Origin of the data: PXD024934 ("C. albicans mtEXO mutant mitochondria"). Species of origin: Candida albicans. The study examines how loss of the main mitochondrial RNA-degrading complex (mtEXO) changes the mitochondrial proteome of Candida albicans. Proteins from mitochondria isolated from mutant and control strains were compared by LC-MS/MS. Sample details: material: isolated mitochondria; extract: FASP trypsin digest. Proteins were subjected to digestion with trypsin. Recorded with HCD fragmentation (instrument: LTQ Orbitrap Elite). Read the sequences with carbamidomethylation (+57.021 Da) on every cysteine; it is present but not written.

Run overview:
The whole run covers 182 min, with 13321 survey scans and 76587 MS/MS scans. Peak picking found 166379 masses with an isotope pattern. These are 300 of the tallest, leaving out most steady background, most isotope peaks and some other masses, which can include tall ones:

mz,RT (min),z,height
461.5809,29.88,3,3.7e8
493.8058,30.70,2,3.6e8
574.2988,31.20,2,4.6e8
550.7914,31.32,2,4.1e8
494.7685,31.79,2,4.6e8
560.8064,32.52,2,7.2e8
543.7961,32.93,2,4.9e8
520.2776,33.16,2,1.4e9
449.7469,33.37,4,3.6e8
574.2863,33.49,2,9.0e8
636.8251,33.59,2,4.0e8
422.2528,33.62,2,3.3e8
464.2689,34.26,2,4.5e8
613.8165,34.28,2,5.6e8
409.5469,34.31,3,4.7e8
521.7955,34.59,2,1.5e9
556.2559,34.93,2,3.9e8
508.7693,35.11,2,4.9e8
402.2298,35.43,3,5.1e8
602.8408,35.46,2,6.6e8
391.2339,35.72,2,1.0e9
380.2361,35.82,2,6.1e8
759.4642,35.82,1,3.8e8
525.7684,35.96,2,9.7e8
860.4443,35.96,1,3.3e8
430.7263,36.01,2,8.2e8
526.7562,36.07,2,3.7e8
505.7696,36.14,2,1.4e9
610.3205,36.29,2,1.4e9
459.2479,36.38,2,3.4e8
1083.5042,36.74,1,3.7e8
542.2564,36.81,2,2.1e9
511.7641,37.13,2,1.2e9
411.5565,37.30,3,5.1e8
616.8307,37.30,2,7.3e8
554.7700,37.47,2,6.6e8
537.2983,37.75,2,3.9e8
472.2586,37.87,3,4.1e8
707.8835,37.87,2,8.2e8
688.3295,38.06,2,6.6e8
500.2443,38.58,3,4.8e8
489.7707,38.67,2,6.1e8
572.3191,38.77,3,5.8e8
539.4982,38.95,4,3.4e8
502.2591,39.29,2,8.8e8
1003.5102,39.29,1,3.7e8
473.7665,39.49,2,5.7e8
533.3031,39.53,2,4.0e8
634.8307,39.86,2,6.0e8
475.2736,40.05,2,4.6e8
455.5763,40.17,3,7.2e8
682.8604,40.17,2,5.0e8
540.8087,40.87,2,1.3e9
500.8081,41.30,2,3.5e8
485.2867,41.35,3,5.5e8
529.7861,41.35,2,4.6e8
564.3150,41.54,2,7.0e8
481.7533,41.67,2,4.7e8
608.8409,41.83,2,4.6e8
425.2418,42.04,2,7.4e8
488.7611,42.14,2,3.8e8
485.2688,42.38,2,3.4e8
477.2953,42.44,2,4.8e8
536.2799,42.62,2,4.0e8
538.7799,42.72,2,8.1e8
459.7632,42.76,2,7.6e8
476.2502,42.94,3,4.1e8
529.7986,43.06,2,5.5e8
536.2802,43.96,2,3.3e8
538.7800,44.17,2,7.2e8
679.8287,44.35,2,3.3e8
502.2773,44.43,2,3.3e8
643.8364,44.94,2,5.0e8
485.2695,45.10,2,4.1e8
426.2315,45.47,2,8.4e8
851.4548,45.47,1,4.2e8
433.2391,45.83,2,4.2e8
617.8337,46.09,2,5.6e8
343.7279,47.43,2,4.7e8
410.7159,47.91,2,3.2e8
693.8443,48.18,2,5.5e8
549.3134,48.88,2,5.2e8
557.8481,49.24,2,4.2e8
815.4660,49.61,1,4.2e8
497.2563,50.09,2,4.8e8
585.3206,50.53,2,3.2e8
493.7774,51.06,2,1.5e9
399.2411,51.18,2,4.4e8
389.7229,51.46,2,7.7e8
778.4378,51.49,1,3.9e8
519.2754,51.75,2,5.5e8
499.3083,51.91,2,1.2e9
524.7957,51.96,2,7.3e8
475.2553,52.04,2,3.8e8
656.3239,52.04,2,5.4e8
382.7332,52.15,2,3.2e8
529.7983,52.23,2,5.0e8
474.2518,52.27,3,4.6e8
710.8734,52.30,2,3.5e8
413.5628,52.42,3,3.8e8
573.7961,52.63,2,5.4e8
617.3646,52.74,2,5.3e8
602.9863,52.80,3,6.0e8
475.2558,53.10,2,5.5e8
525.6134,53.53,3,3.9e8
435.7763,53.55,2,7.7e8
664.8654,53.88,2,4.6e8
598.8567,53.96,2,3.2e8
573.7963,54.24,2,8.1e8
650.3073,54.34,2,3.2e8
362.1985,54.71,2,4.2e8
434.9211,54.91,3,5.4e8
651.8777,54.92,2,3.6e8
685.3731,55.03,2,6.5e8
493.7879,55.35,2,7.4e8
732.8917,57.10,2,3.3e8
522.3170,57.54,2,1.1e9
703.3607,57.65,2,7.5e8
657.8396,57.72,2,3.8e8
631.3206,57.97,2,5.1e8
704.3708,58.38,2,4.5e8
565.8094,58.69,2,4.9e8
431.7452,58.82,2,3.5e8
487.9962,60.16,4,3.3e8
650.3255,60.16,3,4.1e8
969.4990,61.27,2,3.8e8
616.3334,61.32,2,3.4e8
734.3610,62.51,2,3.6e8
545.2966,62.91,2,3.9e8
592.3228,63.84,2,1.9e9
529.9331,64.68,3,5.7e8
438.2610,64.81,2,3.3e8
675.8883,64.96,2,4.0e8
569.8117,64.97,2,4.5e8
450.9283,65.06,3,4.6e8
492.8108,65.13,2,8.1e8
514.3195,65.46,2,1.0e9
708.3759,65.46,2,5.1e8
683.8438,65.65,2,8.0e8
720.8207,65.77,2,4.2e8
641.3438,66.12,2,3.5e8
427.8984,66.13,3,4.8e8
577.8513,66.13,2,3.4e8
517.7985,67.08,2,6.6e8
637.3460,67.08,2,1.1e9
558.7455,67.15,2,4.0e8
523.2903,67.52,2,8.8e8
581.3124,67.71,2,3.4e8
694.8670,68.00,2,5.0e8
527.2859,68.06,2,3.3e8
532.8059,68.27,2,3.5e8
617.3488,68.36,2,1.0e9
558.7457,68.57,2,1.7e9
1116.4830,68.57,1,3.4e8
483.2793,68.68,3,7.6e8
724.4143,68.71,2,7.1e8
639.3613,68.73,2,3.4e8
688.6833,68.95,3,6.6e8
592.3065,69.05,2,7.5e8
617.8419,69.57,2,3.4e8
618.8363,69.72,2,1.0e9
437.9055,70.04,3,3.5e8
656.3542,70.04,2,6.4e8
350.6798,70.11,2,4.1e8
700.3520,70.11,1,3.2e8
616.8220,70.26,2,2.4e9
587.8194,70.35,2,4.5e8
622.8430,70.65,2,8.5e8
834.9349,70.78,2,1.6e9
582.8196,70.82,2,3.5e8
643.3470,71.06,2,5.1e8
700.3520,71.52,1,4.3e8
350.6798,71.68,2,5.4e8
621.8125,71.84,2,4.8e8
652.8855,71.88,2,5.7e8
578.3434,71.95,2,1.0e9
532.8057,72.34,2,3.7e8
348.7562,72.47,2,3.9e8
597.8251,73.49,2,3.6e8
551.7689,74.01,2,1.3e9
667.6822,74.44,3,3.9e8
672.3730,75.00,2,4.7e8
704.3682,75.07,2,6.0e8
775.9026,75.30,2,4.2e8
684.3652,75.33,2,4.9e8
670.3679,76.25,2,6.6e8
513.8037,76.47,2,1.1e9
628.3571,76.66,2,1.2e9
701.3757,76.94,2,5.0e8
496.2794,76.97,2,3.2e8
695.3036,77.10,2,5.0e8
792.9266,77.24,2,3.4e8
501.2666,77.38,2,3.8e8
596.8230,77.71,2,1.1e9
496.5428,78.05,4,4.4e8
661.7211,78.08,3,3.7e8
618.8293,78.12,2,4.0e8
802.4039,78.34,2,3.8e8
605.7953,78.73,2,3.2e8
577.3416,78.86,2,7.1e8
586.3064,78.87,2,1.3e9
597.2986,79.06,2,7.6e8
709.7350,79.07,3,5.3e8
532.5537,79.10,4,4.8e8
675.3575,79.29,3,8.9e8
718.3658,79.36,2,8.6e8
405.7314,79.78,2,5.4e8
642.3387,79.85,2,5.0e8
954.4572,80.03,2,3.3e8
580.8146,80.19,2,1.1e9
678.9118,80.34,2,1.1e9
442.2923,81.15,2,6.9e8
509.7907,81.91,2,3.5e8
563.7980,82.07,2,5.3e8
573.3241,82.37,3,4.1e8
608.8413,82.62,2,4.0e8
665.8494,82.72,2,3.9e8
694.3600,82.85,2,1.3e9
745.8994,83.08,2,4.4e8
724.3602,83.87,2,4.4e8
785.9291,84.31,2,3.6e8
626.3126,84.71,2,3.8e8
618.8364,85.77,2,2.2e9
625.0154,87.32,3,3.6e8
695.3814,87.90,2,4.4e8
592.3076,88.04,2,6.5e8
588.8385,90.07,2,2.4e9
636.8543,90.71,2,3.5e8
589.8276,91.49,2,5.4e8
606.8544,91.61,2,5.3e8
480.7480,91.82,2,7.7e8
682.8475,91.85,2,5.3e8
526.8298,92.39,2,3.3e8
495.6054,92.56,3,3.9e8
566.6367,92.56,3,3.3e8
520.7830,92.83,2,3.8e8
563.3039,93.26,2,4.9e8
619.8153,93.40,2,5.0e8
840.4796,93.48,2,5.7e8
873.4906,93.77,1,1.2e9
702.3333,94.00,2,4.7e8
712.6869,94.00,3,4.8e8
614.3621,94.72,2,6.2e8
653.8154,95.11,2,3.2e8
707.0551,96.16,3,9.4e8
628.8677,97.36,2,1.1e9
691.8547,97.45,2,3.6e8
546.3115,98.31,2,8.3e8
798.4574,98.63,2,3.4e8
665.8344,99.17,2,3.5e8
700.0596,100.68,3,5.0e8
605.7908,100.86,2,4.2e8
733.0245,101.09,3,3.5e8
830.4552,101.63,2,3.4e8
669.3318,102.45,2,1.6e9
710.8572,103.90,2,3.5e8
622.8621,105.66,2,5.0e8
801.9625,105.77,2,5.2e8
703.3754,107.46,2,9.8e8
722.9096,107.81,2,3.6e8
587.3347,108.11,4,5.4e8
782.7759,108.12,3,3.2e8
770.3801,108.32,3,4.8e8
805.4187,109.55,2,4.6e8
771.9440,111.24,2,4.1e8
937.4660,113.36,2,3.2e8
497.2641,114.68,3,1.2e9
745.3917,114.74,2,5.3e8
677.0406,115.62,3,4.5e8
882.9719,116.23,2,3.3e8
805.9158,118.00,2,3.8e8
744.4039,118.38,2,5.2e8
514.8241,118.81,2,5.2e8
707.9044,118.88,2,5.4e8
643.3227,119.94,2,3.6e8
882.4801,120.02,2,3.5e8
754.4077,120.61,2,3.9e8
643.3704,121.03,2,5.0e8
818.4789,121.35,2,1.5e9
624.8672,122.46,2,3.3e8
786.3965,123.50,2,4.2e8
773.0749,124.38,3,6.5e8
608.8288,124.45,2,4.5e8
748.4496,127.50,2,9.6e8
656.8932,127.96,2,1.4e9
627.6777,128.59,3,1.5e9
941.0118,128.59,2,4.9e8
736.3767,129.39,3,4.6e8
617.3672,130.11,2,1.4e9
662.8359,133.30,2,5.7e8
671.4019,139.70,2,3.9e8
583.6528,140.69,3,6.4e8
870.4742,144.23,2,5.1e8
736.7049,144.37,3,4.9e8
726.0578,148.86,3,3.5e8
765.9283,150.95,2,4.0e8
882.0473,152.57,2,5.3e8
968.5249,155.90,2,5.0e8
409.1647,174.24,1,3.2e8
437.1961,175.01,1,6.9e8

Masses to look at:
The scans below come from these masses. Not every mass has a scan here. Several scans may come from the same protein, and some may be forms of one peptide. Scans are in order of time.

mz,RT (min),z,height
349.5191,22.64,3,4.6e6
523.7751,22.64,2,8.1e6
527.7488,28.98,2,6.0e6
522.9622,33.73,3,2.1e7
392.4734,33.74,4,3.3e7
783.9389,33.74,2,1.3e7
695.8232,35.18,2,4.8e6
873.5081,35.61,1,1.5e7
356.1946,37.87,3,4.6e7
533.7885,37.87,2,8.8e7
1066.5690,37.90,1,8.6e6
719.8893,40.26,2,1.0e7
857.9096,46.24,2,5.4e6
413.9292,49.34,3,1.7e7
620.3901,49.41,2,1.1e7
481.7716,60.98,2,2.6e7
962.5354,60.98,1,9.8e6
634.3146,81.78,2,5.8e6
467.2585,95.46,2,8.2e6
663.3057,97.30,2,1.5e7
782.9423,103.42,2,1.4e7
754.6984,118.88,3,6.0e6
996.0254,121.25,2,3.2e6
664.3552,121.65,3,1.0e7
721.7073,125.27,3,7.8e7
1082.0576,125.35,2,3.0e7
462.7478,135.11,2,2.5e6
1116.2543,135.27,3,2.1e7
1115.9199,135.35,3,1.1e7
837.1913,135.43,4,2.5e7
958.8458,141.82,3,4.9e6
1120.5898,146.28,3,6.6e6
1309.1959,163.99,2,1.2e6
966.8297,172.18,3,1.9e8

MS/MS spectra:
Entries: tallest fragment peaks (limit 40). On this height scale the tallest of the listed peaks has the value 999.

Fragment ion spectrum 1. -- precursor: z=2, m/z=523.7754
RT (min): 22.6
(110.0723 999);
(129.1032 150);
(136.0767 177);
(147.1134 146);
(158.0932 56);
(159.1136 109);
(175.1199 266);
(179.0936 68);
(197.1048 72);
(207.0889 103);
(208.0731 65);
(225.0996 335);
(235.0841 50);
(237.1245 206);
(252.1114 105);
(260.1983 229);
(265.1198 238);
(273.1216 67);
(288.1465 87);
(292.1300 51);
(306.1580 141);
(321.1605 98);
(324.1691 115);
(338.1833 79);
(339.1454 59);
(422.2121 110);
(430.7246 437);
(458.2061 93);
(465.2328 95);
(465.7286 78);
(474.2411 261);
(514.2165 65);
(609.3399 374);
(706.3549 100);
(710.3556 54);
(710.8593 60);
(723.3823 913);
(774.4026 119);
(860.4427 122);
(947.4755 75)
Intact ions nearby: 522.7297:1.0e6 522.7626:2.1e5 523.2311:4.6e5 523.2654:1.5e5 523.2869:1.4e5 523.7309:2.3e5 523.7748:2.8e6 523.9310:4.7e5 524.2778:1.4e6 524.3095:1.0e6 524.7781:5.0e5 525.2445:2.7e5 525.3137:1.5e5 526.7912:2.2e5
Match: VSHNSAIYR
Confidence: high, 99%
Annotation:
| m/z | ion |
|---|---|
| 110.0723 | immonium H |
| 136.0767 | immonium Y |
| 158.0932 | y1-NH3 |
| 159.1136 | a2 |
| 175.1199 | y1 |
| 197.1048 | int SH-CO |
| 207.0889 | int SH-H2O |
| 225.0996 | int SH |
| 252.1114 | int HN |
| 273.1216 | int NSA |
| 306.1580 | b3-H2O |
| 321.1605 | y2-NH3 |
| 324.1691 | b3 |
| 338.1833 | y2 |
| 339.1454 | int SHN |
| 422.2121 | y7-NH3++ |
| 430.7246 | y7++ |
| 465.2328 | y8-H2O++ |
| 465.7286 | y8-NH3++ |
| 474.2411 | y8++ |
| 609.3399 | y5 |
| 706.3549 | y6-NH3 |
| 723.3823 | y6 |
| 860.4427 | y7 |
| 947.4755 | y8 |

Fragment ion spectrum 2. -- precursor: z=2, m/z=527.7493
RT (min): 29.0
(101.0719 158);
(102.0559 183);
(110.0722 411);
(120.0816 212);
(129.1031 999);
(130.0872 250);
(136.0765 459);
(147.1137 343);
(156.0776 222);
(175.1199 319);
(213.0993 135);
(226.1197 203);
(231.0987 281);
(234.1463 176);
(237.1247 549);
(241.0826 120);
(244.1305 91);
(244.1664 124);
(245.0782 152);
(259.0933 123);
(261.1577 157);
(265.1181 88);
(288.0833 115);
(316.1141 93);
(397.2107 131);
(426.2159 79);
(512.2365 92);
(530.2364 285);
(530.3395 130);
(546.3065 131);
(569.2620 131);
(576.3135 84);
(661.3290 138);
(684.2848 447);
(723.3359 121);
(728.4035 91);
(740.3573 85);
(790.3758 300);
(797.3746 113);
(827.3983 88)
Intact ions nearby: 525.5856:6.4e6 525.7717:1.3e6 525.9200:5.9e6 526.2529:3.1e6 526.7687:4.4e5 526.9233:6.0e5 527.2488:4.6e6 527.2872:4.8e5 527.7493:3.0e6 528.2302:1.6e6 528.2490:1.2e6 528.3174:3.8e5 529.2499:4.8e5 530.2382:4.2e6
Match: TYEN[Deamidated]GNISR
Confidence: low, 60%
Annotation:
| m/z | ion |
|---|---|
| 102.0559 | immonium E |
| 136.0765 | immonium Y |
| 175.1199 | y1 |
| 237.1247 | a2 |
| 265.1181 | b2 |
| 546.3065 | y5 |
| 661.3290 | y6 |
| 790.3758 | y7 |

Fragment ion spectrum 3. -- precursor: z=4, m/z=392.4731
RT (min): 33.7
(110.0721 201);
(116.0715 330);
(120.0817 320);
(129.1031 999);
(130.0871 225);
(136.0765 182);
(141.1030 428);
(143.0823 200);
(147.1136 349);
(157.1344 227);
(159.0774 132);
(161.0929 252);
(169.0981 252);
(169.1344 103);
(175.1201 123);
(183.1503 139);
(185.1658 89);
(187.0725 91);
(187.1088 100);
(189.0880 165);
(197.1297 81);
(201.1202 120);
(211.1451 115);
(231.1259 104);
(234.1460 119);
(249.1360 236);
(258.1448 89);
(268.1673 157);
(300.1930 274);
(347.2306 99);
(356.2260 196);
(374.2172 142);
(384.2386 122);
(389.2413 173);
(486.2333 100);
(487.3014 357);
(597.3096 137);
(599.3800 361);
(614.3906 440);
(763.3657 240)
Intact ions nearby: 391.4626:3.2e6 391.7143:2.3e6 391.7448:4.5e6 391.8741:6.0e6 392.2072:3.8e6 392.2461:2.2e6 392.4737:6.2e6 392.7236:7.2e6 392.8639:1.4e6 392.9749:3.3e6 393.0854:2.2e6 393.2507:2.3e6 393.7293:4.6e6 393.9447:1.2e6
Match: KHTPVLKPDEFQK
Confidence: low, 60%
Annotation:
| m/z | ion |
|---|---|
| 110.0721 | immonium H |
| 120.0817 | immonium F |
| 129.1031 | y1-H2O |
| 130.0871 | y1-NH3 |
| 147.1136 | y1 |
| 249.1360 | b2-NH3 |
| 258.1448 | y2-NH3 |
| 763.3657 | y6 |

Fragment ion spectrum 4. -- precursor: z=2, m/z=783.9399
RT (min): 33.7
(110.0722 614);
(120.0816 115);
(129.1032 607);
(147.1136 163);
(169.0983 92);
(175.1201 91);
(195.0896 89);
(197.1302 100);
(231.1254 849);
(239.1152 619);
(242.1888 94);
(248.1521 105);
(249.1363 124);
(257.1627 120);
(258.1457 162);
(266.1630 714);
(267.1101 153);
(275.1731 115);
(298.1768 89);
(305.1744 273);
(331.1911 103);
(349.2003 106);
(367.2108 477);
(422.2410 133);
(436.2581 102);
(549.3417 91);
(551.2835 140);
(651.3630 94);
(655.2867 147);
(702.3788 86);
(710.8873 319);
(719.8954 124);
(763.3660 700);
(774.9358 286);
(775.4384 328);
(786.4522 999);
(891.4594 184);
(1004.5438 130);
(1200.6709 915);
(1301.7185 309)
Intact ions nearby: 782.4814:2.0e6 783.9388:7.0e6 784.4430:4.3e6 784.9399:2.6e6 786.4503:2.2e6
Match: KHTPVLKPDEFQK
Confidence: high, 99%
Annotation:
| m/z | ion |
|---|---|
| 110.0722 | immonium H |
| 120.0816 | immonium F |
| 129.1032 | y1-H2O |
| 147.1136 | y1 |
| 197.1302 | int PV |
| 239.1152 | int HT |
| 242.1888 | int LK |
| 248.1521 | b2-H2O |
| 249.1363 | b2-NH3 |
| 257.1627 | y2-H2O |
| 258.1457 | y2-NH3 |
| 266.1630 | b2 |
| 275.1731 | y2 |
| 298.1768 | int TPV |
| 349.2003 | b3-H2O |
| 367.2108 | b3 |
| 422.2410 | y3 |
| 551.2835 | y4 |
| 651.3630 | y11++ |
| 702.3788 | b12-NH3++ |
| 710.8873 | b12++ |
| 719.8954 | y12++ |
| 763.3660 | y6 |
| 774.9358 | parent-H2O++ |
| 775.4384 | parent-H2O++ M+1 |
| 891.4594 | y7 |
| 1004.5438 | y8 |
| 1200.6709 | y10 |
| 1301.7185 | y11 |

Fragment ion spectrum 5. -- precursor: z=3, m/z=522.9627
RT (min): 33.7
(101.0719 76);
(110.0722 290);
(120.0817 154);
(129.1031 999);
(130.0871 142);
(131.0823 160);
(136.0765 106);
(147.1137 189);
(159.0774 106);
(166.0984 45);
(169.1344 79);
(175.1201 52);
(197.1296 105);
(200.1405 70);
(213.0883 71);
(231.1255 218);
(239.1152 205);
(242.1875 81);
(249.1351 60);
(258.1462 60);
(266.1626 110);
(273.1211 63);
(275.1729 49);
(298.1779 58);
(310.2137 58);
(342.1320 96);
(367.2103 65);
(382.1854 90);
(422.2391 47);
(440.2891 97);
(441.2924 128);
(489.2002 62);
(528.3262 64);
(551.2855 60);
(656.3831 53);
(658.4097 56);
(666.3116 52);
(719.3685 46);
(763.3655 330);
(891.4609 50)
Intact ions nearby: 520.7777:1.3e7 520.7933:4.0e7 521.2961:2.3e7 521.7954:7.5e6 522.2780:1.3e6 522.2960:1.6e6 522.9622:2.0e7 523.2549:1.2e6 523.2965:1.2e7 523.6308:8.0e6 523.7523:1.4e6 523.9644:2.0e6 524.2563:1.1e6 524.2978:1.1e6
Same neutral mass as scan 4, at another charge and at about the same time. The peaks in common include scan 4's b2, b3, y1, y2, y3, y4, y6 and y7.
Match: KHTPVLKPDEFQK
Confidence: high, 99%
Annotation:
| m/z | ion |
|---|---|
| 101.0719 | immonium Q |
| 110.0722 | immonium H |
| 120.0817 | immonium F |
| 129.1031 | y1-H2O |
| 130.0871 | y1-NH3 |
| 147.1137 | y1 |
| 249.1351 | b2-NH3 |
| 258.1462 | y2-NH3 |
| 266.1626 | b2 |
| 275.1729 | y2 |
| 298.1779 | int TPV |
| 310.2137 | int PVL |
| 342.1320 | int PDE |
| 367.2103 | b3 |
| 382.1854 | y6++ |
| 422.2391 | y3 |
| 489.2002 | int PDEF |
| 551.2855 | y4 |
| 658.4097 | b6-H2O |
| 666.3116 | y5 |
| 763.3655 | y6 |
| 891.4609 | y7 |

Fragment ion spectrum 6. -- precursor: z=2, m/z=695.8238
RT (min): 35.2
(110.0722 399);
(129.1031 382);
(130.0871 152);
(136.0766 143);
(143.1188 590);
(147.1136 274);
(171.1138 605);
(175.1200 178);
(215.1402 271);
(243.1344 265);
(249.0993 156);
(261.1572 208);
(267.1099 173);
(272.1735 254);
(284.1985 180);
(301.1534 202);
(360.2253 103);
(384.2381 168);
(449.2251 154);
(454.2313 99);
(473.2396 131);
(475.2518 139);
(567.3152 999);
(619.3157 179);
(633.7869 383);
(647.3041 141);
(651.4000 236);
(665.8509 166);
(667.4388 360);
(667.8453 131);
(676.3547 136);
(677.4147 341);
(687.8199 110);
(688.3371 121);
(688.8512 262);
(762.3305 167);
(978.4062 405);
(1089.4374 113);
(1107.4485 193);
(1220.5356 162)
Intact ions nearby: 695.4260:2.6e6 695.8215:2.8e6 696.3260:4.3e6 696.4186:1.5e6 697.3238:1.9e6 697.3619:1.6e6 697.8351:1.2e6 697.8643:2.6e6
Match: AVLESEDGDDVNK
Confidence: high, 99%
Annotation:
| m/z | ion |
|---|---|
| 129.1031 | y1-H2O |
| 130.0871 | y1-NH3 |
| 143.1188 | a2 |
| 147.1136 | y1 |
| 171.1138 | b2 |
| 261.1572 | y2 |
| 284.1985 | b3 |
| 360.2253 | y3 |
| 475.2518 | y4 |
| 647.3041 | y6 |
| 762.3305 | y7 |
| 978.4062 | y9 |
| 1089.4374 | y10-H2O |
| 1107.4485 | y10 |
| 1220.5356 | y11 |

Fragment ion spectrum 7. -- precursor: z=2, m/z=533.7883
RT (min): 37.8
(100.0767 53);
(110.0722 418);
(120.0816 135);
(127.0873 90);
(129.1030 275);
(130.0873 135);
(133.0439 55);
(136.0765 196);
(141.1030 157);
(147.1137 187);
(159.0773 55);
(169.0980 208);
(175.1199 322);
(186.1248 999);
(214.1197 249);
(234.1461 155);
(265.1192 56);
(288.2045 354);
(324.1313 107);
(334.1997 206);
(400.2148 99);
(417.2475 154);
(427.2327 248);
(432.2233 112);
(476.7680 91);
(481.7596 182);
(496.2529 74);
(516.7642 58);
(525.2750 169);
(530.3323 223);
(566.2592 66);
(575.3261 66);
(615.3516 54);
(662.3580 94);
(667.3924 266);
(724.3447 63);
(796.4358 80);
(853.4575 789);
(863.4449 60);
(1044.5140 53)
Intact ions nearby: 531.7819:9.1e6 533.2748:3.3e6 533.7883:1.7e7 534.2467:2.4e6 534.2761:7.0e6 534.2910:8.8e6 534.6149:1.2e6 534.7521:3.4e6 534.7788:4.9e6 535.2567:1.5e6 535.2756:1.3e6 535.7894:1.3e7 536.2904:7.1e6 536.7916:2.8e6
Match: NVGEHIEIR
Confidence: high, 99%
Annotation:
| m/z | ion |
|---|---|
| 110.0722 | immonium H |
| 175.1199 | y1 |
| 186.1248 | a2 |
| 214.1197 | b2 |
| 288.2045 | y2 |
| 324.1313 | int GEH |
| 334.1997 | y5++ |
| 417.2475 | y3 |
| 427.2327 | y7++ |
| 476.7680 | y8++ |
| 525.2750 | parent-NH3++ |
| 530.3323 | y4 |
| 667.3924 | y5 |
| 796.4358 | y6 |
| 853.4575 | y7 |

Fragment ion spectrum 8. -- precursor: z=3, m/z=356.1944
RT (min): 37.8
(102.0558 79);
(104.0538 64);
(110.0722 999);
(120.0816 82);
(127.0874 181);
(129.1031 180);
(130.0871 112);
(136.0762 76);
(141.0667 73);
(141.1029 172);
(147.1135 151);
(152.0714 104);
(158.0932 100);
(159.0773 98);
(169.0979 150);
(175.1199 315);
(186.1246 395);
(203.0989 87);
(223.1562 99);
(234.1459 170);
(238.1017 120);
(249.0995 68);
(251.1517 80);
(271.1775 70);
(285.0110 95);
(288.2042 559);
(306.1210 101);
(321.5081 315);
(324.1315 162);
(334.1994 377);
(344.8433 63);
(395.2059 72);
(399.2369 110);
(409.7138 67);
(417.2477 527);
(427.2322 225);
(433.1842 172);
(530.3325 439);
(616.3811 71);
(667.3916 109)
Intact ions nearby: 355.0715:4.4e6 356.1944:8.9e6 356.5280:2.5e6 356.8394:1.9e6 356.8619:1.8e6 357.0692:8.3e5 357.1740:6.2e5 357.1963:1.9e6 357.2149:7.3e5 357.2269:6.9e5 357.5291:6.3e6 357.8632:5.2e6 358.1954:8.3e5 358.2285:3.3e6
The same neutral mass as scan 7, at another charge and at about the same time. The peaks in common include that scan's y1, y2, y3, y4, y5, y5++ and y7++.
Match: NVGEHIEIR
Confidence: high, 99%
Annotation:
| m/z | ion |
|---|---|
| 102.0558 | immonium E |
| 110.0722 | immonium H |
| 158.0932 | y1-NH3 |
| 175.1199 | y1 |
| 186.1246 | a2 |
| 223.1562 | int HI-CO |
| 251.1517 | int HI |
| 271.1775 | y2-NH3 |
| 288.2042 | y2 |
| 306.1210 | int GEH-H2O |
| 324.1315 | int GEH |
| 334.1994 | y5++ |
| 399.2369 | y3-H2O |
| 417.2477 | y3 |
| 427.2322 | y7++ |
| 530.3325 | y4 |
| 667.3916 | y5 |

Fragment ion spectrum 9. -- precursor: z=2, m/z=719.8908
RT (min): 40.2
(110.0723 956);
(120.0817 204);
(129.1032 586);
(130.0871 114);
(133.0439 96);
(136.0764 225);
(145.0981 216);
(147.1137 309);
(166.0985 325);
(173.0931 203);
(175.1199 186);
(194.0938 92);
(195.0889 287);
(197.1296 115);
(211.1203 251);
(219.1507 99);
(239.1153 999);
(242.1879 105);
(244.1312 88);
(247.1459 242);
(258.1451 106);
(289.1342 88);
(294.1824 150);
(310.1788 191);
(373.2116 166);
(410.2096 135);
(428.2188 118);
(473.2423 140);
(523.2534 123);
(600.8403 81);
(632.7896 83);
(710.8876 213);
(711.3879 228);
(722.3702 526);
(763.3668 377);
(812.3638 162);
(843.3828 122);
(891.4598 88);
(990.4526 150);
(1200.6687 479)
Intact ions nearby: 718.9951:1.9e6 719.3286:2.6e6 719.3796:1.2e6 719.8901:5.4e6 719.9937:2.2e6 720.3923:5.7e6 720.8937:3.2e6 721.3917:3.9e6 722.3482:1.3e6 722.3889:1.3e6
Against scan 4, the neutral mass is about 128.10 Da lighter. The peaks in common include scan 4's y1, y6, y7 and y10. Shifted by that mass: scan 4's b3 to 239.1153 (b2 here).
Match: HTPVLKPDEFQK
Confidence: fairly high, 90%
Annotation:
| m/z | ion |
|---|---|
| 110.0723 | immonium H |
| 120.0817 | immonium F |
| 129.1032 | y1-H2O |
| 130.0871 | y1-NH3 |
| 147.1137 | y1 |
| 197.1296 | int PV |
| 211.1203 | a2 |
| 239.1153 | b2 |
| 242.1879 | int LK |
| 258.1451 | y2-NH3 |
| 600.8403 | y10++ |
| 710.8876 | parent-H2O++ |
| 711.3879 | parent-H2O++ M+1 |
| 763.3668 | y6 |
| 891.4598 | y7 |
| 1200.6687 | y10 |

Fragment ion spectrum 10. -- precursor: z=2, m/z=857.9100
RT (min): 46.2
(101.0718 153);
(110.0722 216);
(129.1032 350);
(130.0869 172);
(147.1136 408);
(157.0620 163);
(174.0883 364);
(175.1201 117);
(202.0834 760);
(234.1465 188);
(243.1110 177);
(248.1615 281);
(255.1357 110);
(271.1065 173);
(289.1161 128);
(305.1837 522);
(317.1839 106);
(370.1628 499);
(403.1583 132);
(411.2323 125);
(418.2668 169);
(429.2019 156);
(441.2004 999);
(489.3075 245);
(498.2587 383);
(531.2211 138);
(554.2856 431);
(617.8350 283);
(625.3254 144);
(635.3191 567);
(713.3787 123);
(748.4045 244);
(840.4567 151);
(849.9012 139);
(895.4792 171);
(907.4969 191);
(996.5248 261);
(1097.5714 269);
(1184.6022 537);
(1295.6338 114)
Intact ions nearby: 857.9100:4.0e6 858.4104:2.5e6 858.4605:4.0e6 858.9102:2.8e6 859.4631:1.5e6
Match: NSSNQSTTFIHSYTK
Confidence: high, 99%
Annotation:
| m/z | ion |
|---|---|
| 101.0718 | immonium Q |
| 110.0722 | immonium H |
| 129.1032 | y1-H2O |
| 130.0869 | y1-NH3 |
| 147.1136 | y1 |
| 174.0883 | a2 |
| 202.0834 | b2 |
| 243.1110 | int NQ |
| 248.1615 | y2 |
| 271.1065 | b3-H2O |
| 289.1161 | b3 |
| 403.1583 | b4 |
| 498.2587 | y4 |
| 531.2211 | b5 |
| 635.3191 | y5 |
| 748.4045 | y6 |
| 895.4792 | y7 |
| 996.5248 | y8 |
| 1097.5714 | y9 |
| 1184.6022 | y10 |
| 1295.6338 | y11-NH3 |

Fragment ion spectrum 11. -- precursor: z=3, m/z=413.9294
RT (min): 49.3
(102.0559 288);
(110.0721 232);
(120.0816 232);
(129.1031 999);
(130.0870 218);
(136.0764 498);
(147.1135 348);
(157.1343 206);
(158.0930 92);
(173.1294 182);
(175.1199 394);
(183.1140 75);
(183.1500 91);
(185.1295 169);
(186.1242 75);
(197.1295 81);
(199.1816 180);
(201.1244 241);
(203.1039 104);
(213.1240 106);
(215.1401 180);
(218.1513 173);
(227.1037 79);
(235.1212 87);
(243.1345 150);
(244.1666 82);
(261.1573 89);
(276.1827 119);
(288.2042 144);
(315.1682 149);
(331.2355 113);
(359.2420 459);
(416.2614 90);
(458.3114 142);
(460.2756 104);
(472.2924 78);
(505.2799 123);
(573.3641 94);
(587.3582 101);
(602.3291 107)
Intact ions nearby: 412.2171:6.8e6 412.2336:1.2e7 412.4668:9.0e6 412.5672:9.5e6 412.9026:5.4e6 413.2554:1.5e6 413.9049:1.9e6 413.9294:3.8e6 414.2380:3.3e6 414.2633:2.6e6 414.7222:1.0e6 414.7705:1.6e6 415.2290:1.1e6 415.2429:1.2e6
Match: KKPELALELAK
Confidence: high, 99%
Annotation:
| m/z | ion |
|---|---|
| 102.0559 | immonium E |
| 129.1031 | b2++ |
| 130.0870 | y1-NH3 |
| 147.1135 | y1 |
| 201.1244 | y2-NH3 |
| 218.1513 | y2 |
| 331.2355 | y3 |
| 460.2756 | y4 |
| 573.3641 | y5 |

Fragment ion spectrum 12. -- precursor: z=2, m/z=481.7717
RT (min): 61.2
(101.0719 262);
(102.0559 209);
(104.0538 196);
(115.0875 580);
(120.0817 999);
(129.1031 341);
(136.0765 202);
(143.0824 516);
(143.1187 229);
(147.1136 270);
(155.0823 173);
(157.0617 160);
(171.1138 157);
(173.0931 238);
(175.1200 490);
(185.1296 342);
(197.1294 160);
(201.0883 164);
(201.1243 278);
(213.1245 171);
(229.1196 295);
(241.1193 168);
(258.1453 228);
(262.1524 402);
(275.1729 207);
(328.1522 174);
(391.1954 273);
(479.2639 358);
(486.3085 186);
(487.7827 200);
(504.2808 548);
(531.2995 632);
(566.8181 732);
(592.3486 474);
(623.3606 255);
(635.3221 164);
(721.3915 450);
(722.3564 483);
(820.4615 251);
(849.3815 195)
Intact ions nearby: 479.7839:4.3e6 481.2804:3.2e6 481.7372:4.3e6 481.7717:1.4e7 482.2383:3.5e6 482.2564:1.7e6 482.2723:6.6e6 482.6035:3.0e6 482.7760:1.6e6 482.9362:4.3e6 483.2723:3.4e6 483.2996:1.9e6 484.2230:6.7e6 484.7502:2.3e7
Match: AAVELGFQK
Confidence: high, 99%
Annotation:
| m/z | ion |
|---|---|
| 101.0719 | immonium Q |
| 102.0559 | immonium E |
| 115.0875 | a2 |
| 120.0817 | immonium F |
| 129.1031 | y1-H2O |
| 143.0824 | b2 |
| 147.1136 | y1 |
| 258.1453 | y2-NH3 |
| 275.1729 | y2 |
| 479.2639 | y4 |
| 592.3486 | y5 |
| 721.3915 | y6 |
| 820.4615 | y7 |

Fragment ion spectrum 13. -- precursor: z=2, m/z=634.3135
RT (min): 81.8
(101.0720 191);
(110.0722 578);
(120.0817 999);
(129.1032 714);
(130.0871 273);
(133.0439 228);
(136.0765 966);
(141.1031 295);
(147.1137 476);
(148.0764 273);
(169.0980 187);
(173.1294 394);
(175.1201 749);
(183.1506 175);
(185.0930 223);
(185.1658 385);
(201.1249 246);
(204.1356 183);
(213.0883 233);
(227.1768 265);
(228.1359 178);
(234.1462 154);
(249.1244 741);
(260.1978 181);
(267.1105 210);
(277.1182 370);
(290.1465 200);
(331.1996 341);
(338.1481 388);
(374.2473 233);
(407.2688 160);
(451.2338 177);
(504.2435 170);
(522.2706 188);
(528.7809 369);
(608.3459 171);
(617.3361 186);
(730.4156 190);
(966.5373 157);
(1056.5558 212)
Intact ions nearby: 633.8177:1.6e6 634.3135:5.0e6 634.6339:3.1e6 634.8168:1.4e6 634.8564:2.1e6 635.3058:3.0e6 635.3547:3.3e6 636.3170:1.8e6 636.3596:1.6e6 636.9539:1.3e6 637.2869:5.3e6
Match: FEMQ[Deamidated]IIGQDGK isolated at M+1
Confidence: low, 45%
Alternative assignments: FEMQIIGQDGK isolated at M+2 [low, 45%]
Annotation (first sequence):
| m/z | ion |
|---|---|
| 101.0720 | immonium Q |
| 120.0817 | immonium F |
| 129.1032 | y1-H2O |
| 130.0871 | y1-NH3 |
| 147.1137 | y1 |
| 204.1356 | y2 |
| 249.1244 | a2 |
| 277.1182 | b2 |
| 504.2435 | y5 |
| 617.3361 | y6 |
| 730.4156 | y7 |

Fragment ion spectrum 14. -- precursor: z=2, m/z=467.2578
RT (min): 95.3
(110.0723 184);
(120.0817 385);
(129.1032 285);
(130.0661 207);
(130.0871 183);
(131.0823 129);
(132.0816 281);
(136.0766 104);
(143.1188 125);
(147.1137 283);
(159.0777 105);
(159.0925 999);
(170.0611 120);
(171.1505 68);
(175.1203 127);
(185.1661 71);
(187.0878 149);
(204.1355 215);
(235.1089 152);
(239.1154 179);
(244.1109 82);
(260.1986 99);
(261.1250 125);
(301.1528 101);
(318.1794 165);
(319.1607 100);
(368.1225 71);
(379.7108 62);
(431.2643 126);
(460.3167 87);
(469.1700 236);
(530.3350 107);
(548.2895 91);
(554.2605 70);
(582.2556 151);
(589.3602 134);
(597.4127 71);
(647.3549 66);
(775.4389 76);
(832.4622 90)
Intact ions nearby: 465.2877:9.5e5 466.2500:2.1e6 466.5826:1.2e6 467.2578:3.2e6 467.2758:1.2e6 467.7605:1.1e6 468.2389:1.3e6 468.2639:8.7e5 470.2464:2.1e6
Match: TGWESLLK
Confidence: high, 99%
Annotation:
| m/z | ion |
|---|---|
| 129.1032 | y1-H2O |
| 130.0871 | y1-NH3 |
| 131.0823 | a2 |
| 147.1137 | y1 |
| 159.0777 | b2 |
| 159.0925 | immonium W |
| 260.1986 | y2 |
| 379.7108 | y6-NH3++ |
| 460.3167 | y4 |
| 589.3602 | y5 |
| 775.4389 | y6 |
| 832.4622 | y7 |
Probable second peptide in the scan: THDDLWVVLNGK, charge 3, m/z 466.25; its peaks: y2 204.1355, b2 239.1154, y3 318.1794, y4 431.2643, b4 469.1700, y5 530.3350, b5 582.2556

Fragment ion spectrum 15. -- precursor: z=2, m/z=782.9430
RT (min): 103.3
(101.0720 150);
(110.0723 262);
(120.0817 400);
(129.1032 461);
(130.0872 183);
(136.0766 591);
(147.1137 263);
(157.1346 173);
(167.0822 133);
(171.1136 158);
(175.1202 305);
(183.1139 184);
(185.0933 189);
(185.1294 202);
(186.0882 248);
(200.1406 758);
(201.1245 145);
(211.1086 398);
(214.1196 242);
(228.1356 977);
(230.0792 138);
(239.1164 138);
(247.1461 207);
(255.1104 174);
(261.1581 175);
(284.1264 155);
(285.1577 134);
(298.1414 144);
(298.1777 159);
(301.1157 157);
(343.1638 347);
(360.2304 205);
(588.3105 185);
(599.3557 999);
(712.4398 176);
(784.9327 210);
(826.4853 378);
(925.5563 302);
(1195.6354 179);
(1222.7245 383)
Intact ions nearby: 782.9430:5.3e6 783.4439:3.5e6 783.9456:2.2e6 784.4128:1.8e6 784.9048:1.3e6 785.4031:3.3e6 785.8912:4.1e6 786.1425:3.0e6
Match: NLDPSLVNLPAGNLK
Confidence: high, 99%
Annotation:
| m/z | ion |
|---|---|
| 129.1032 | y1-H2O |
| 130.0872 | y1-NH3 |
| 147.1137 | y1 |
| 167.0822 | int PS-H2O |
| 183.1139 | int SL-H2O |
| 185.0933 | int PS |
| 200.1406 | a2 |
| 201.1245 | int SL |
| 211.1086 | b2-NH3 |
| 214.1196 | int VN |
| 228.1356 | b2 |
| 285.1577 | int GNL |
| 298.1777 | int PSL |
| 343.1638 | b3 |
| 599.3557 | y6 |
| 712.4398 | y7 |
| 826.4853 | y8 |
| 925.5563 | y9 |
| 1222.7245 | y12 |

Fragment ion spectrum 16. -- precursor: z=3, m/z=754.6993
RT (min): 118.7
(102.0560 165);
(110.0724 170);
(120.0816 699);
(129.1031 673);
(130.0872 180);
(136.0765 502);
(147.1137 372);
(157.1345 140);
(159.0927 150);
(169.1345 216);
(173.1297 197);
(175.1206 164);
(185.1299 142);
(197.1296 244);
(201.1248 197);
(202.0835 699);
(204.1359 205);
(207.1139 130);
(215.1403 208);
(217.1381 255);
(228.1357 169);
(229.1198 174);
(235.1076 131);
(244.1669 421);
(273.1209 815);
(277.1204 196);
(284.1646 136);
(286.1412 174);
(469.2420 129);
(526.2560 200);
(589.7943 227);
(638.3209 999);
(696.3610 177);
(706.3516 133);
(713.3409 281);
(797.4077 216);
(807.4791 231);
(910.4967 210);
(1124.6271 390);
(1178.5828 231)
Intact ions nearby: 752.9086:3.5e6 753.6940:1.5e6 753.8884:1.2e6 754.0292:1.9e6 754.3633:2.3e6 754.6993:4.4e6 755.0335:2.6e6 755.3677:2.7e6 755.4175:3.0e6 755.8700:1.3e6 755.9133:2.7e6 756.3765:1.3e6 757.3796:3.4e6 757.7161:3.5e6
Match: LGDFENALLTLNSCPMNSHK isolated at M+1
Confidence: low, 45%
Annotation:
| m/z | ion |
|---|---|
| 102.0560 | immonium E |
| 110.0724 | immonium H |
| 120.0816 | immonium F |
| 129.1031 | y1-H2O |
| 130.0872 | y1-NH3 |
| 147.1137 | y1 |
| 286.1412 | b3 |
| 713.3409 | y6 |

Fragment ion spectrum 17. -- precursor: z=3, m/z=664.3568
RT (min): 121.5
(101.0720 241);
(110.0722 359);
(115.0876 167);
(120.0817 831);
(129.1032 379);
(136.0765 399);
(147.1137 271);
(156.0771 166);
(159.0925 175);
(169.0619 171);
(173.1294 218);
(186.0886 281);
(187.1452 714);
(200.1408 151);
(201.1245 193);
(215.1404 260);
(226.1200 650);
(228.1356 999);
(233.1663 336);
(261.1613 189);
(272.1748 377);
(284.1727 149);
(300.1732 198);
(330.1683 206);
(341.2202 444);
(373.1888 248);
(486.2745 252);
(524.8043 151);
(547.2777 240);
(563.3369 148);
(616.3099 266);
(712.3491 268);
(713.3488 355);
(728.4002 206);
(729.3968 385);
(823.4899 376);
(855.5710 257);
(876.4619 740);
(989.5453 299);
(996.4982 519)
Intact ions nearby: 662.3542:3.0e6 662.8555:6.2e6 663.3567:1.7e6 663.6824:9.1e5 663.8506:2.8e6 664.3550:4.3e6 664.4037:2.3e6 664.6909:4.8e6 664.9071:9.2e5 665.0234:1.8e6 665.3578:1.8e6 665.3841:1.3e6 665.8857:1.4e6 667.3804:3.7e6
Match: LPQFIELGPPDLCNIHK
Confidence: fairly high, 90%
Annotation:
| m/z | ion |
|---|---|
| 101.0720 | immonium Q |
| 110.0722 | immonium H |
| 120.0817 | immonium F |
| 129.1032 | y1-H2O |
| 147.1137 | y1 |
| 284.1727 | y2 |
| 373.1888 | int PQF |
| 486.2745 | b4 |
| 547.2777 | y9++ |
| 728.4002 | b6 |
| 996.4982 | y8 |

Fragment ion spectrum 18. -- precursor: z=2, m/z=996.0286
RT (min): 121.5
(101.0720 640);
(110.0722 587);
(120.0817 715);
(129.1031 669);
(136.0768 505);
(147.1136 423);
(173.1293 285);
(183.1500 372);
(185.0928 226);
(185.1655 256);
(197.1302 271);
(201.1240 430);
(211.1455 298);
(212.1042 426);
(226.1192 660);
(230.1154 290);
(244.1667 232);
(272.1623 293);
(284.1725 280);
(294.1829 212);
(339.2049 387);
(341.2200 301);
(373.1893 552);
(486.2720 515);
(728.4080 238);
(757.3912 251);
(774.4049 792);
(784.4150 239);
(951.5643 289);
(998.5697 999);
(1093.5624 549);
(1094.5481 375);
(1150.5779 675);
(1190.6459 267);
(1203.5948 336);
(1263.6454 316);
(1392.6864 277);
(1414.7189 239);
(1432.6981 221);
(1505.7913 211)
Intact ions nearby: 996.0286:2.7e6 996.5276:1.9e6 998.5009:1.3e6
Same neutral mass as scan 17, in a different charge state and at about the same time. Recurring here: that scan's b4, b6, y1 and y2.
Match: LPQFIELGPPDLCNIHK
Confidence: high, 99%
Annotation:
| m/z | ion |
|---|---|
| 101.0720 | immonium Q |
| 110.0722 | immonium H |
| 120.0817 | immonium F |
| 129.1031 | y1-H2O |
| 147.1136 | y1 |
| 183.1500 | a2 |
| 211.1455 | b2 |
| 284.1725 | y2 |
| 339.2049 | b3 |
| 373.1893 | int PQF |
| 486.2720 | b4 |
| 728.4080 | b6 |
| 784.4150 | y6 |
| 1093.5624 | y9 |
| 1150.5779 | y10 |
| 1263.6454 | y11 |
| 1392.6864 | y12 |
| 1505.7913 | y13 |

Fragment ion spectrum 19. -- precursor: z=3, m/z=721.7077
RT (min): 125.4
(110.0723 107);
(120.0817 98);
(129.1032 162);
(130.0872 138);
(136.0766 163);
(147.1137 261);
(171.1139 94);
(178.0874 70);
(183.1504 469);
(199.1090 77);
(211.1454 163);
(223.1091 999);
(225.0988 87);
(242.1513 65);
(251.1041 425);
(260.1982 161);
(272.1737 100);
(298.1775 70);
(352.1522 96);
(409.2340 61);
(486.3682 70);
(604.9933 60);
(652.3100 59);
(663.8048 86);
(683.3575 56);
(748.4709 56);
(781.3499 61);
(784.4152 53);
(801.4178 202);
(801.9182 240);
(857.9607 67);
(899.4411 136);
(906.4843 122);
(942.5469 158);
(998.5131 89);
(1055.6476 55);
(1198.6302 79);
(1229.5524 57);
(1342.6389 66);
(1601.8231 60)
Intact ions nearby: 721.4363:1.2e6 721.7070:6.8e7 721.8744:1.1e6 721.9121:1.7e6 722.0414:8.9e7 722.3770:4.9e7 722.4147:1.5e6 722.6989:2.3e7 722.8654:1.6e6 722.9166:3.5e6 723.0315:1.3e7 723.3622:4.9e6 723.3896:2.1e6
Match: SYTPISTDDQLGHFDLLIK
Confidence: high, 99%
Annotation:
| m/z | ion |
|---|---|
| 110.0723 | immonium H |
| 120.0817 | immonium F |
| 129.1032 | y1-H2O |
| 130.0872 | y1-NH3 |
| 136.0766 | immonium Y |
| 147.1137 | y1 |
| 171.1139 | int LG |
| 183.1504 | int PI-CO |
| 199.1090 | int TP |
| 211.1454 | int PI |
| 223.1091 | a2 |
| 242.1513 | int QL |
| 251.1041 | b2 |
| 260.1982 | y2 |
| 298.1775 | int PIS |
| 352.1522 | b3 |
| 486.3682 | y4 |
| 748.4709 | y6 |
| 801.4178 | y14++ |
| 801.9182 | y14++ M+1 |
| 857.9607 | y15++ |
| 906.4843 | y16++ |
| 942.5469 | y8 |
| 1601.8231 | y14 |

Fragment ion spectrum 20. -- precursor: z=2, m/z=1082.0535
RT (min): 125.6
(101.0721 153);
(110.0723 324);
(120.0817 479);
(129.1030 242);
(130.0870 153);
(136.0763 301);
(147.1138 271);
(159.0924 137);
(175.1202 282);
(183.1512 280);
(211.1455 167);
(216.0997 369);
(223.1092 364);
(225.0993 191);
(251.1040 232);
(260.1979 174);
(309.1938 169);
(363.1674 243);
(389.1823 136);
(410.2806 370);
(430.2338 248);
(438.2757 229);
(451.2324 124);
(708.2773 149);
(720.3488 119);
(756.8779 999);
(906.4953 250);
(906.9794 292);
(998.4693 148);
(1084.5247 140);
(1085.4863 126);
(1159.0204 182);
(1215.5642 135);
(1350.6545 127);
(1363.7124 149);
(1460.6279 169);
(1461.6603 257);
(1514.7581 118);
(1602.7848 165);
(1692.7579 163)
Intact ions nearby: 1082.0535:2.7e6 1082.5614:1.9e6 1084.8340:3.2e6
Same neutral mass as scan 19, at another charge and at about the same time. Recurring here: that scan's b2, y1 and y2.
Match: SYTPISTDDQLGHFDLLIK
Confidence: fairly high, 90%
Annotation:
| m/z | ion |
|---|---|
| 101.0721 | immonium Q |
| 110.0723 | immonium H |
| 120.0817 | immonium F |
| 129.1030 | y1-H2O |
| 130.0870 | y1-NH3 |
| 136.0763 | immonium Y |
| 147.1138 | y1 |
| 223.1092 | a2 |
| 251.1040 | b2 |
| 260.1979 | y2 |

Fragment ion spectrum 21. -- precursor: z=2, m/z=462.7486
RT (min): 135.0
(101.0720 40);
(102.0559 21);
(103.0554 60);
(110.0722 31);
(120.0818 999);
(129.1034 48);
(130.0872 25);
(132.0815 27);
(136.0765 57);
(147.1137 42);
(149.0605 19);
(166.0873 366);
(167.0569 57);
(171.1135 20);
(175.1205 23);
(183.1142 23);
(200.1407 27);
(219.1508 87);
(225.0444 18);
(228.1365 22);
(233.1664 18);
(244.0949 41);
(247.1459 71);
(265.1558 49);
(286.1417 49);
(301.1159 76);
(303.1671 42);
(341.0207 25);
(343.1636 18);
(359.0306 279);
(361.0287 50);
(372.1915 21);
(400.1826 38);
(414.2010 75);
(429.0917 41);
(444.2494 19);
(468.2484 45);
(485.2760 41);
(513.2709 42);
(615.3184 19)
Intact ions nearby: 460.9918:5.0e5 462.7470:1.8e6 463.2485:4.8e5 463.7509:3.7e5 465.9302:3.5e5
Match: LGDQVFVF
Confidence: high, 99%
Annotation:
| m/z | ion |
|---|---|
| 101.0720 | immonium Q |
| 120.0818 | immonium F |
| 166.0873 | y1 |
| 171.1135 | b2 |
| 200.1407 | int QV-CO |
| 228.1365 | int QV |
| 244.0949 | int DQ |
| 247.1459 | y2-H2O |
| 265.1558 | y2 |
| 286.1417 | b3 |
| 301.1159 | int GDQ |
| 343.1636 | int DQV |
| 400.1826 | int GDQV |
| 414.2010 | b4 |
| 485.2760 | a5 |
| 513.2709 | b5 |

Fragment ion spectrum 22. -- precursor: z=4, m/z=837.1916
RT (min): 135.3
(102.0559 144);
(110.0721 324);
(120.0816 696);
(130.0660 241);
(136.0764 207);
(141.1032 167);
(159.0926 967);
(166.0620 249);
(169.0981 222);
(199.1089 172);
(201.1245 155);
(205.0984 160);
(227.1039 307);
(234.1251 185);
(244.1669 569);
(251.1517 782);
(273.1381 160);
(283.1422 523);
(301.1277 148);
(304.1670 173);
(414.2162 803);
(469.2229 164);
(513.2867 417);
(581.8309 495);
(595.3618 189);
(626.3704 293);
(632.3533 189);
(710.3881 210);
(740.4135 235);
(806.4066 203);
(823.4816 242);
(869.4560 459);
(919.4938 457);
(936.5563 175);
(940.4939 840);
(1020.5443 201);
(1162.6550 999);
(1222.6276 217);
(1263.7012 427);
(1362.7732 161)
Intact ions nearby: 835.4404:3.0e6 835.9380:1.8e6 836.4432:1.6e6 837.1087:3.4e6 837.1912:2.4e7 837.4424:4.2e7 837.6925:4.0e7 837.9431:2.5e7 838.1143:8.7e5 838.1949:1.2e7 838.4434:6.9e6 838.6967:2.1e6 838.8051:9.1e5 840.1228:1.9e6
Match: IHYVLNEAPANWQGSVGFVTPEIIDTHLPK
Confidence: high, 99%
Annotation:
| m/z | ion |
|---|---|
| 102.0559 | immonium E |
| 110.0721 | immonium H |
| 120.0816 | immonium F |
| 136.0764 | immonium Y |
| 141.1032 | int AP-CO |
| 159.0926 | immonium W |
| 169.0981 | int AP |
| 199.1089 | int TP |
| 201.1245 | int VT |
| 205.0984 | int GF |
| 227.1039 | int PE |
| 244.1669 | y2 |
| 251.1517 | b2 |
| 283.1422 | int PAN |
| 304.1670 | int VGF |
| 414.2162 | b3 |
| 469.2229 | int PANW |
| 513.2867 | b4 |
| 581.8309 | y10++ |
| 595.3618 | y5 |
| 626.3704 | b5 |
| 632.3533 | y11++ |
| 710.3881 | y6 |
| 740.4135 | b6 |
| 869.4560 | b7 |
| 936.5563 | y8 |
| 940.4939 | b8 |
| 1162.6550 | y10 |
| 1222.6276 | b11 |
| 1263.7012 | y11 |
| 1362.7732 | y12 |

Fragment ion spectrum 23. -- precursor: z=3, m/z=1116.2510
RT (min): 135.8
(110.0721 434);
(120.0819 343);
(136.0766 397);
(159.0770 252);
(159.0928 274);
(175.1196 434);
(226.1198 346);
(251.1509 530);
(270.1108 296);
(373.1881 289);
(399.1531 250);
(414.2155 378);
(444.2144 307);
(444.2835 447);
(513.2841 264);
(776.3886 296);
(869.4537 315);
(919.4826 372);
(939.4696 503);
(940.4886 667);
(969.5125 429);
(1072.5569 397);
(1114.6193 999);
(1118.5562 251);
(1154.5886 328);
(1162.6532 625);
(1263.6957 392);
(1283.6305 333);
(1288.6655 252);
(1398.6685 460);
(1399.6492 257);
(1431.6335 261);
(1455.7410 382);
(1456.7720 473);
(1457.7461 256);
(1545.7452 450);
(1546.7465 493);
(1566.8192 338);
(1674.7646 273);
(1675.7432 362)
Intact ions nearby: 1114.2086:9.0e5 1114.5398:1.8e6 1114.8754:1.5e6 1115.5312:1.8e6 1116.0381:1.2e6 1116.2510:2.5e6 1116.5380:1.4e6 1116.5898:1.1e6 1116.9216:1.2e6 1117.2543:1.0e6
Match: IHYVLNEAPANWQGSVGFVTPEIIDTHLPK isolated at M+1
Confidence: medium, 75%
Alternative assignments: IHYVLNEAPAN[Deamidated]WQGSVGFVTPEIIDTHLPK [very low, 10%]
Annotation (first sequence):
| m/z | ion |
|---|---|
| 110.0721 | immonium H |
| 120.0819 | immonium F |
| 136.0766 | immonium Y |
| 159.0928 | immonium W |
| 251.1509 | b2 |
| 414.2155 | b3 |
| 513.2841 | b4 |
| 869.4537 | b7 |
| 940.4886 | b8 |
| 969.5125 | y18++ |
| 1162.6532 | y10 |
| 1263.6957 | y11 |
| 1457.7461 | y27-H2O++ |

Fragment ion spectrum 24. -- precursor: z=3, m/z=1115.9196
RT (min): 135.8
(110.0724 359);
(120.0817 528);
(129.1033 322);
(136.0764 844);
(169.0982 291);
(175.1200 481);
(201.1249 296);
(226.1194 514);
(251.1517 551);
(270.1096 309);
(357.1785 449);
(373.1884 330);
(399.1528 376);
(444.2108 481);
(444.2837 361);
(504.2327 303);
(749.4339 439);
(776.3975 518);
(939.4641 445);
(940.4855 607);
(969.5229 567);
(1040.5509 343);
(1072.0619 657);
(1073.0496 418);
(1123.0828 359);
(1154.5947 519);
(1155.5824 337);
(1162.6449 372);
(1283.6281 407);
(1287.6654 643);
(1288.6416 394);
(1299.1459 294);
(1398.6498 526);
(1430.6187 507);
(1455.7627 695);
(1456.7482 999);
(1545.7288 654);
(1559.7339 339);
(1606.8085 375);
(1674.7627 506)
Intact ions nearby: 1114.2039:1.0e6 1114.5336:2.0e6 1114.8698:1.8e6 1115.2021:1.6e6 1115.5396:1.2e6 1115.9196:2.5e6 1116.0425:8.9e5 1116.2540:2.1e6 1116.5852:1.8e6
The same neutral mass as scan 22, in a different charge state. Shared peaks include scan 22's b2, b8 and y10.
Match: IHYVLNEAPANWQGSVGFVTPEIIDTHLPK
Confidence: low, 60%
Annotation:
| m/z | ion |
|---|---|
| 110.0724 | immonium H |
| 120.0817 | immonium F |
| 129.1033 | y1-H2O |
| 136.0764 | immonium Y |
| 251.1517 | b2 |
| 357.1785 | int LNE |
| 940.4855 | b8 |
| 969.5229 | y18++ |
| 1162.6449 | y10 |

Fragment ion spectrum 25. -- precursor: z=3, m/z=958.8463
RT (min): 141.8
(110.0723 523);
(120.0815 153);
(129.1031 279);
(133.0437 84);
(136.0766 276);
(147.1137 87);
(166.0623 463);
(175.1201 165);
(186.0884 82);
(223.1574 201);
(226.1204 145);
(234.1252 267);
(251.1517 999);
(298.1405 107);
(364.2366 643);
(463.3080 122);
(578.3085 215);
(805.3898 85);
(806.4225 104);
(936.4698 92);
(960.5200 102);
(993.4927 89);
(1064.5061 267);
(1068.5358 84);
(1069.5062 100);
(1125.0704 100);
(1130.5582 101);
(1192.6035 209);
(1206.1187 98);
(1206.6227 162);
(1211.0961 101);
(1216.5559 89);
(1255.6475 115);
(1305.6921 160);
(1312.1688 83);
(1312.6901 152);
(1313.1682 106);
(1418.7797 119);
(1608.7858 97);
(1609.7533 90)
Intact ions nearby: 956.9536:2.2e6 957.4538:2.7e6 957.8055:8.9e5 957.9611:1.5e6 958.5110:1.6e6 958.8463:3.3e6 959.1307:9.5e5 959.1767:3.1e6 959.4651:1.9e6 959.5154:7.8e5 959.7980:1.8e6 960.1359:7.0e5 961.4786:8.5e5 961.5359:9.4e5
Match: IHLVYANVTESDILLKEELDNFAAR isolated at M+1
Confidence: fairly high, 85%
Alternative assignments: IHLVYAN[Deamidated]VTESDILLKEELDNFAAR [very low, 5%]
Annotation (first sequence):
| m/z | ion |
|---|---|
| 110.0723 | immonium H |
| 120.0815 | immonium F |
| 136.0766 | immonium Y |
| 175.1201 | y1 |
| 186.0884 | int AN |
| 223.1574 | a2 |
| 251.1517 | b2 |
| 364.2366 | b3 |
| 463.3080 | b4 |
| 578.3085 | y5 |
| 806.4225 | y7 |
| 1064.5061 | y9 |
| 1192.6035 | y10 |
| 1206.1187 | y21++ |
| 1206.6227 | y21++ M+1 |
| 1255.6475 | y22++ |
| 1305.6921 | y11 |
| 1418.7797 | y12 |

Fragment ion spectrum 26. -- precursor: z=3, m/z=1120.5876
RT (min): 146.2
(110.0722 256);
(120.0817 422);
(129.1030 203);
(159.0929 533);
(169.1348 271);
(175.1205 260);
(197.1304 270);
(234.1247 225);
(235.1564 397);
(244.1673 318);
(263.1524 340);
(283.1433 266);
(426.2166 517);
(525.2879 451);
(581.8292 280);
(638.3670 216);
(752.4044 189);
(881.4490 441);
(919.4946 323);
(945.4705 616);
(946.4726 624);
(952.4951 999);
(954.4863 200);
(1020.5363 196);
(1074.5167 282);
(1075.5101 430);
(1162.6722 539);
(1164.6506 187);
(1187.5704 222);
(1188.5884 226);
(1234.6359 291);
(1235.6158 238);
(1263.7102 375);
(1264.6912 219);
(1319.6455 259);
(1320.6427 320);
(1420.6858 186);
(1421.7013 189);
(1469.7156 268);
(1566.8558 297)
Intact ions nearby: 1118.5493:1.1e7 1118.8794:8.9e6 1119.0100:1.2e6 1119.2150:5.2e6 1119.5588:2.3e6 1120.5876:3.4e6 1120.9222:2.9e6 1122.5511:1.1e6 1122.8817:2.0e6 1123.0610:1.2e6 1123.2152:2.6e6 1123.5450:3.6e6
Match: IHYVLNE[Methyl]APANWQGSVGFVTPEIIDTHLPK
Confidence: very low, 30%
Annotation:
| m/z | ion |
|---|---|
| 110.0722 | immonium H |
| 120.0817 | immonium F |
| 129.1030 | y1-H2O |
| 159.0929 | immonium W |
| 244.1673 | y2 |
| 283.1433 | int PAN |
| 581.8292 | y10++ |
| 1263.7102 | y11 |
| 1566.8558 | y14 |

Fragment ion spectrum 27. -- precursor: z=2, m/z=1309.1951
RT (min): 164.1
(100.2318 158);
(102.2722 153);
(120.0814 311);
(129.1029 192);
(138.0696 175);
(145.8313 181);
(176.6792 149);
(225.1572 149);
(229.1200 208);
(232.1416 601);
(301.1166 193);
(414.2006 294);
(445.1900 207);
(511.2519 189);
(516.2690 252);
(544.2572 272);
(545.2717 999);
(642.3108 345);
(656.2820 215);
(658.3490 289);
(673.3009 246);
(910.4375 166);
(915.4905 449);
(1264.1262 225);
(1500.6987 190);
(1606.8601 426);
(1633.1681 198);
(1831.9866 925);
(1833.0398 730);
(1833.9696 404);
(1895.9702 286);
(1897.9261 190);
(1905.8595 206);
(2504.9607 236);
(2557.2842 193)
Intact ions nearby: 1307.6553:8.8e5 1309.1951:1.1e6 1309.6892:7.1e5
Match: LGCNVEIPQPTLINNYLVDGFIK
Confidence: low, 60%
Annotation:
| m/z | ion |
|---|---|
| 120.0814 | immonium F |
| 129.1029 | y1-H2O |
| 445.1900 | b4 |
| 544.2572 | b5 |
| 656.2820 | b6-NH3 |
| 673.3009 | b6 |
| 1606.8601 | y14 |
| 1831.9866 | y16 |

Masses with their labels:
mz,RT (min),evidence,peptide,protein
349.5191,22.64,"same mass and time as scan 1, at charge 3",VSHNSAIYR,CBR1
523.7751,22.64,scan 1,VSHNSAIYR,CBR1
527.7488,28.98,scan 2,TYEN[Deamidated]GNISR (uncertain),"CBR1, if the peptide is right"
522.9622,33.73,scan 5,KHTPVLKPDEFQK,CBR1
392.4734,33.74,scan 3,KHTPVLKPDEFQK (uncertain),"CBR1, if the peptide is right"
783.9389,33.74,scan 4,KHTPVLKPDEFQK,CBR1
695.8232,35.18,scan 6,AVLESEDGDDVNK,BUD7
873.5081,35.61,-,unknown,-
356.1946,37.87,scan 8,NVGEHIEIR,CBR1
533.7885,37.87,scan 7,NVGEHIEIR,CBR1
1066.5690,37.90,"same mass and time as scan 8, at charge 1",NVGEHIEIR,CBR1
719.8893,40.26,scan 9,HTPVLKPDEFQK,CBR1
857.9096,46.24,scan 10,NSSNQSTTFIHSYTK,BUD7
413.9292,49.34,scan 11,KKPELALELAK,BUD7
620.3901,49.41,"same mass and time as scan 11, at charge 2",KKPELALELAK,BUD7
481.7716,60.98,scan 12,AAVELGFQK,CBR1
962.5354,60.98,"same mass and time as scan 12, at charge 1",AAVELGFQK,CBR1
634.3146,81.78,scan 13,FEMQ[Deamidated]IIGQDGK isolated at M+1 (uncertain),BUD7
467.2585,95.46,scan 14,TGWESLLK,BUD7
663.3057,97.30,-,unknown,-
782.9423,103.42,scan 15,NLDPSLVNLPAGNLK,BUD7
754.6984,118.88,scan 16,LGDFENALLTLNSCPMNSHK isolated at M+1 (only a guess),"BUD7, if the peptide is right"
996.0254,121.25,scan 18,LPQFIELGPPDLCNIHK,BUD7
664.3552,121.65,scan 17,LPQFIELGPPDLCNIHK,BUD7
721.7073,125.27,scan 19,SYTPISTDDQLGHFDLLIK,CBR1
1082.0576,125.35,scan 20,SYTPISTDDQLGHFDLLIK,CBR1
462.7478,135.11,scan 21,LGDQVFVF,CBR1
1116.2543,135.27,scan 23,IHYVLNEAPANWQGSVGFVTPEIIDTHLPK isolated at M+1 (uncertain),CBR1
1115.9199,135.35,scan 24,IHYVLNEAPANWQGSVGFVTPEIIDTHLPK (uncertain),"CBR1, if the peptide is right"
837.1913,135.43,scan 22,IHYVLNEAPANWQGSVGFVTPEIIDTHLPK,CBR1
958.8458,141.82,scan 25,IHLVYANVTESDILLKEELDNFAAR isolated at M+1,CBR1
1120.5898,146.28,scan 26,IHYVLNE[Methyl]APANWQGSVGFVTPEIIDTHLPK (only a guess),"CBR1, if the peptide is right"
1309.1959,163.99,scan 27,LGCNVEIPQPTLINNYLVDGFIK (uncertain),"BUD7, if the peptide is right"
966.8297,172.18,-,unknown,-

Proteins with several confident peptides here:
- Scans 1, 4, 5, 7, 8, 9, 12, 19, 20, 21, 22, 23 and 25: 9 peptides of NADH-cytochrome b5 reductase 1 (CBR1, Q59P03). These scans cover residues 43-55, 64-72, 104-122, 137-145, 190-214, 221-250, 272-280 and 287-294 of its 294 residues. Scans 2, 3, 24 and 26 may belong here too.
- Scans 6, 10, 11, 13, 14, 15, 17 and 18: 7 peptides of Exomer complex subunit (BUD7, Q59N76). These scans cover residues 28-44, 125-135, 161-173, 306-316, 402-416, 433-440 and 646-660 of its 764 residues. Scans 16 and 27 may belong here too.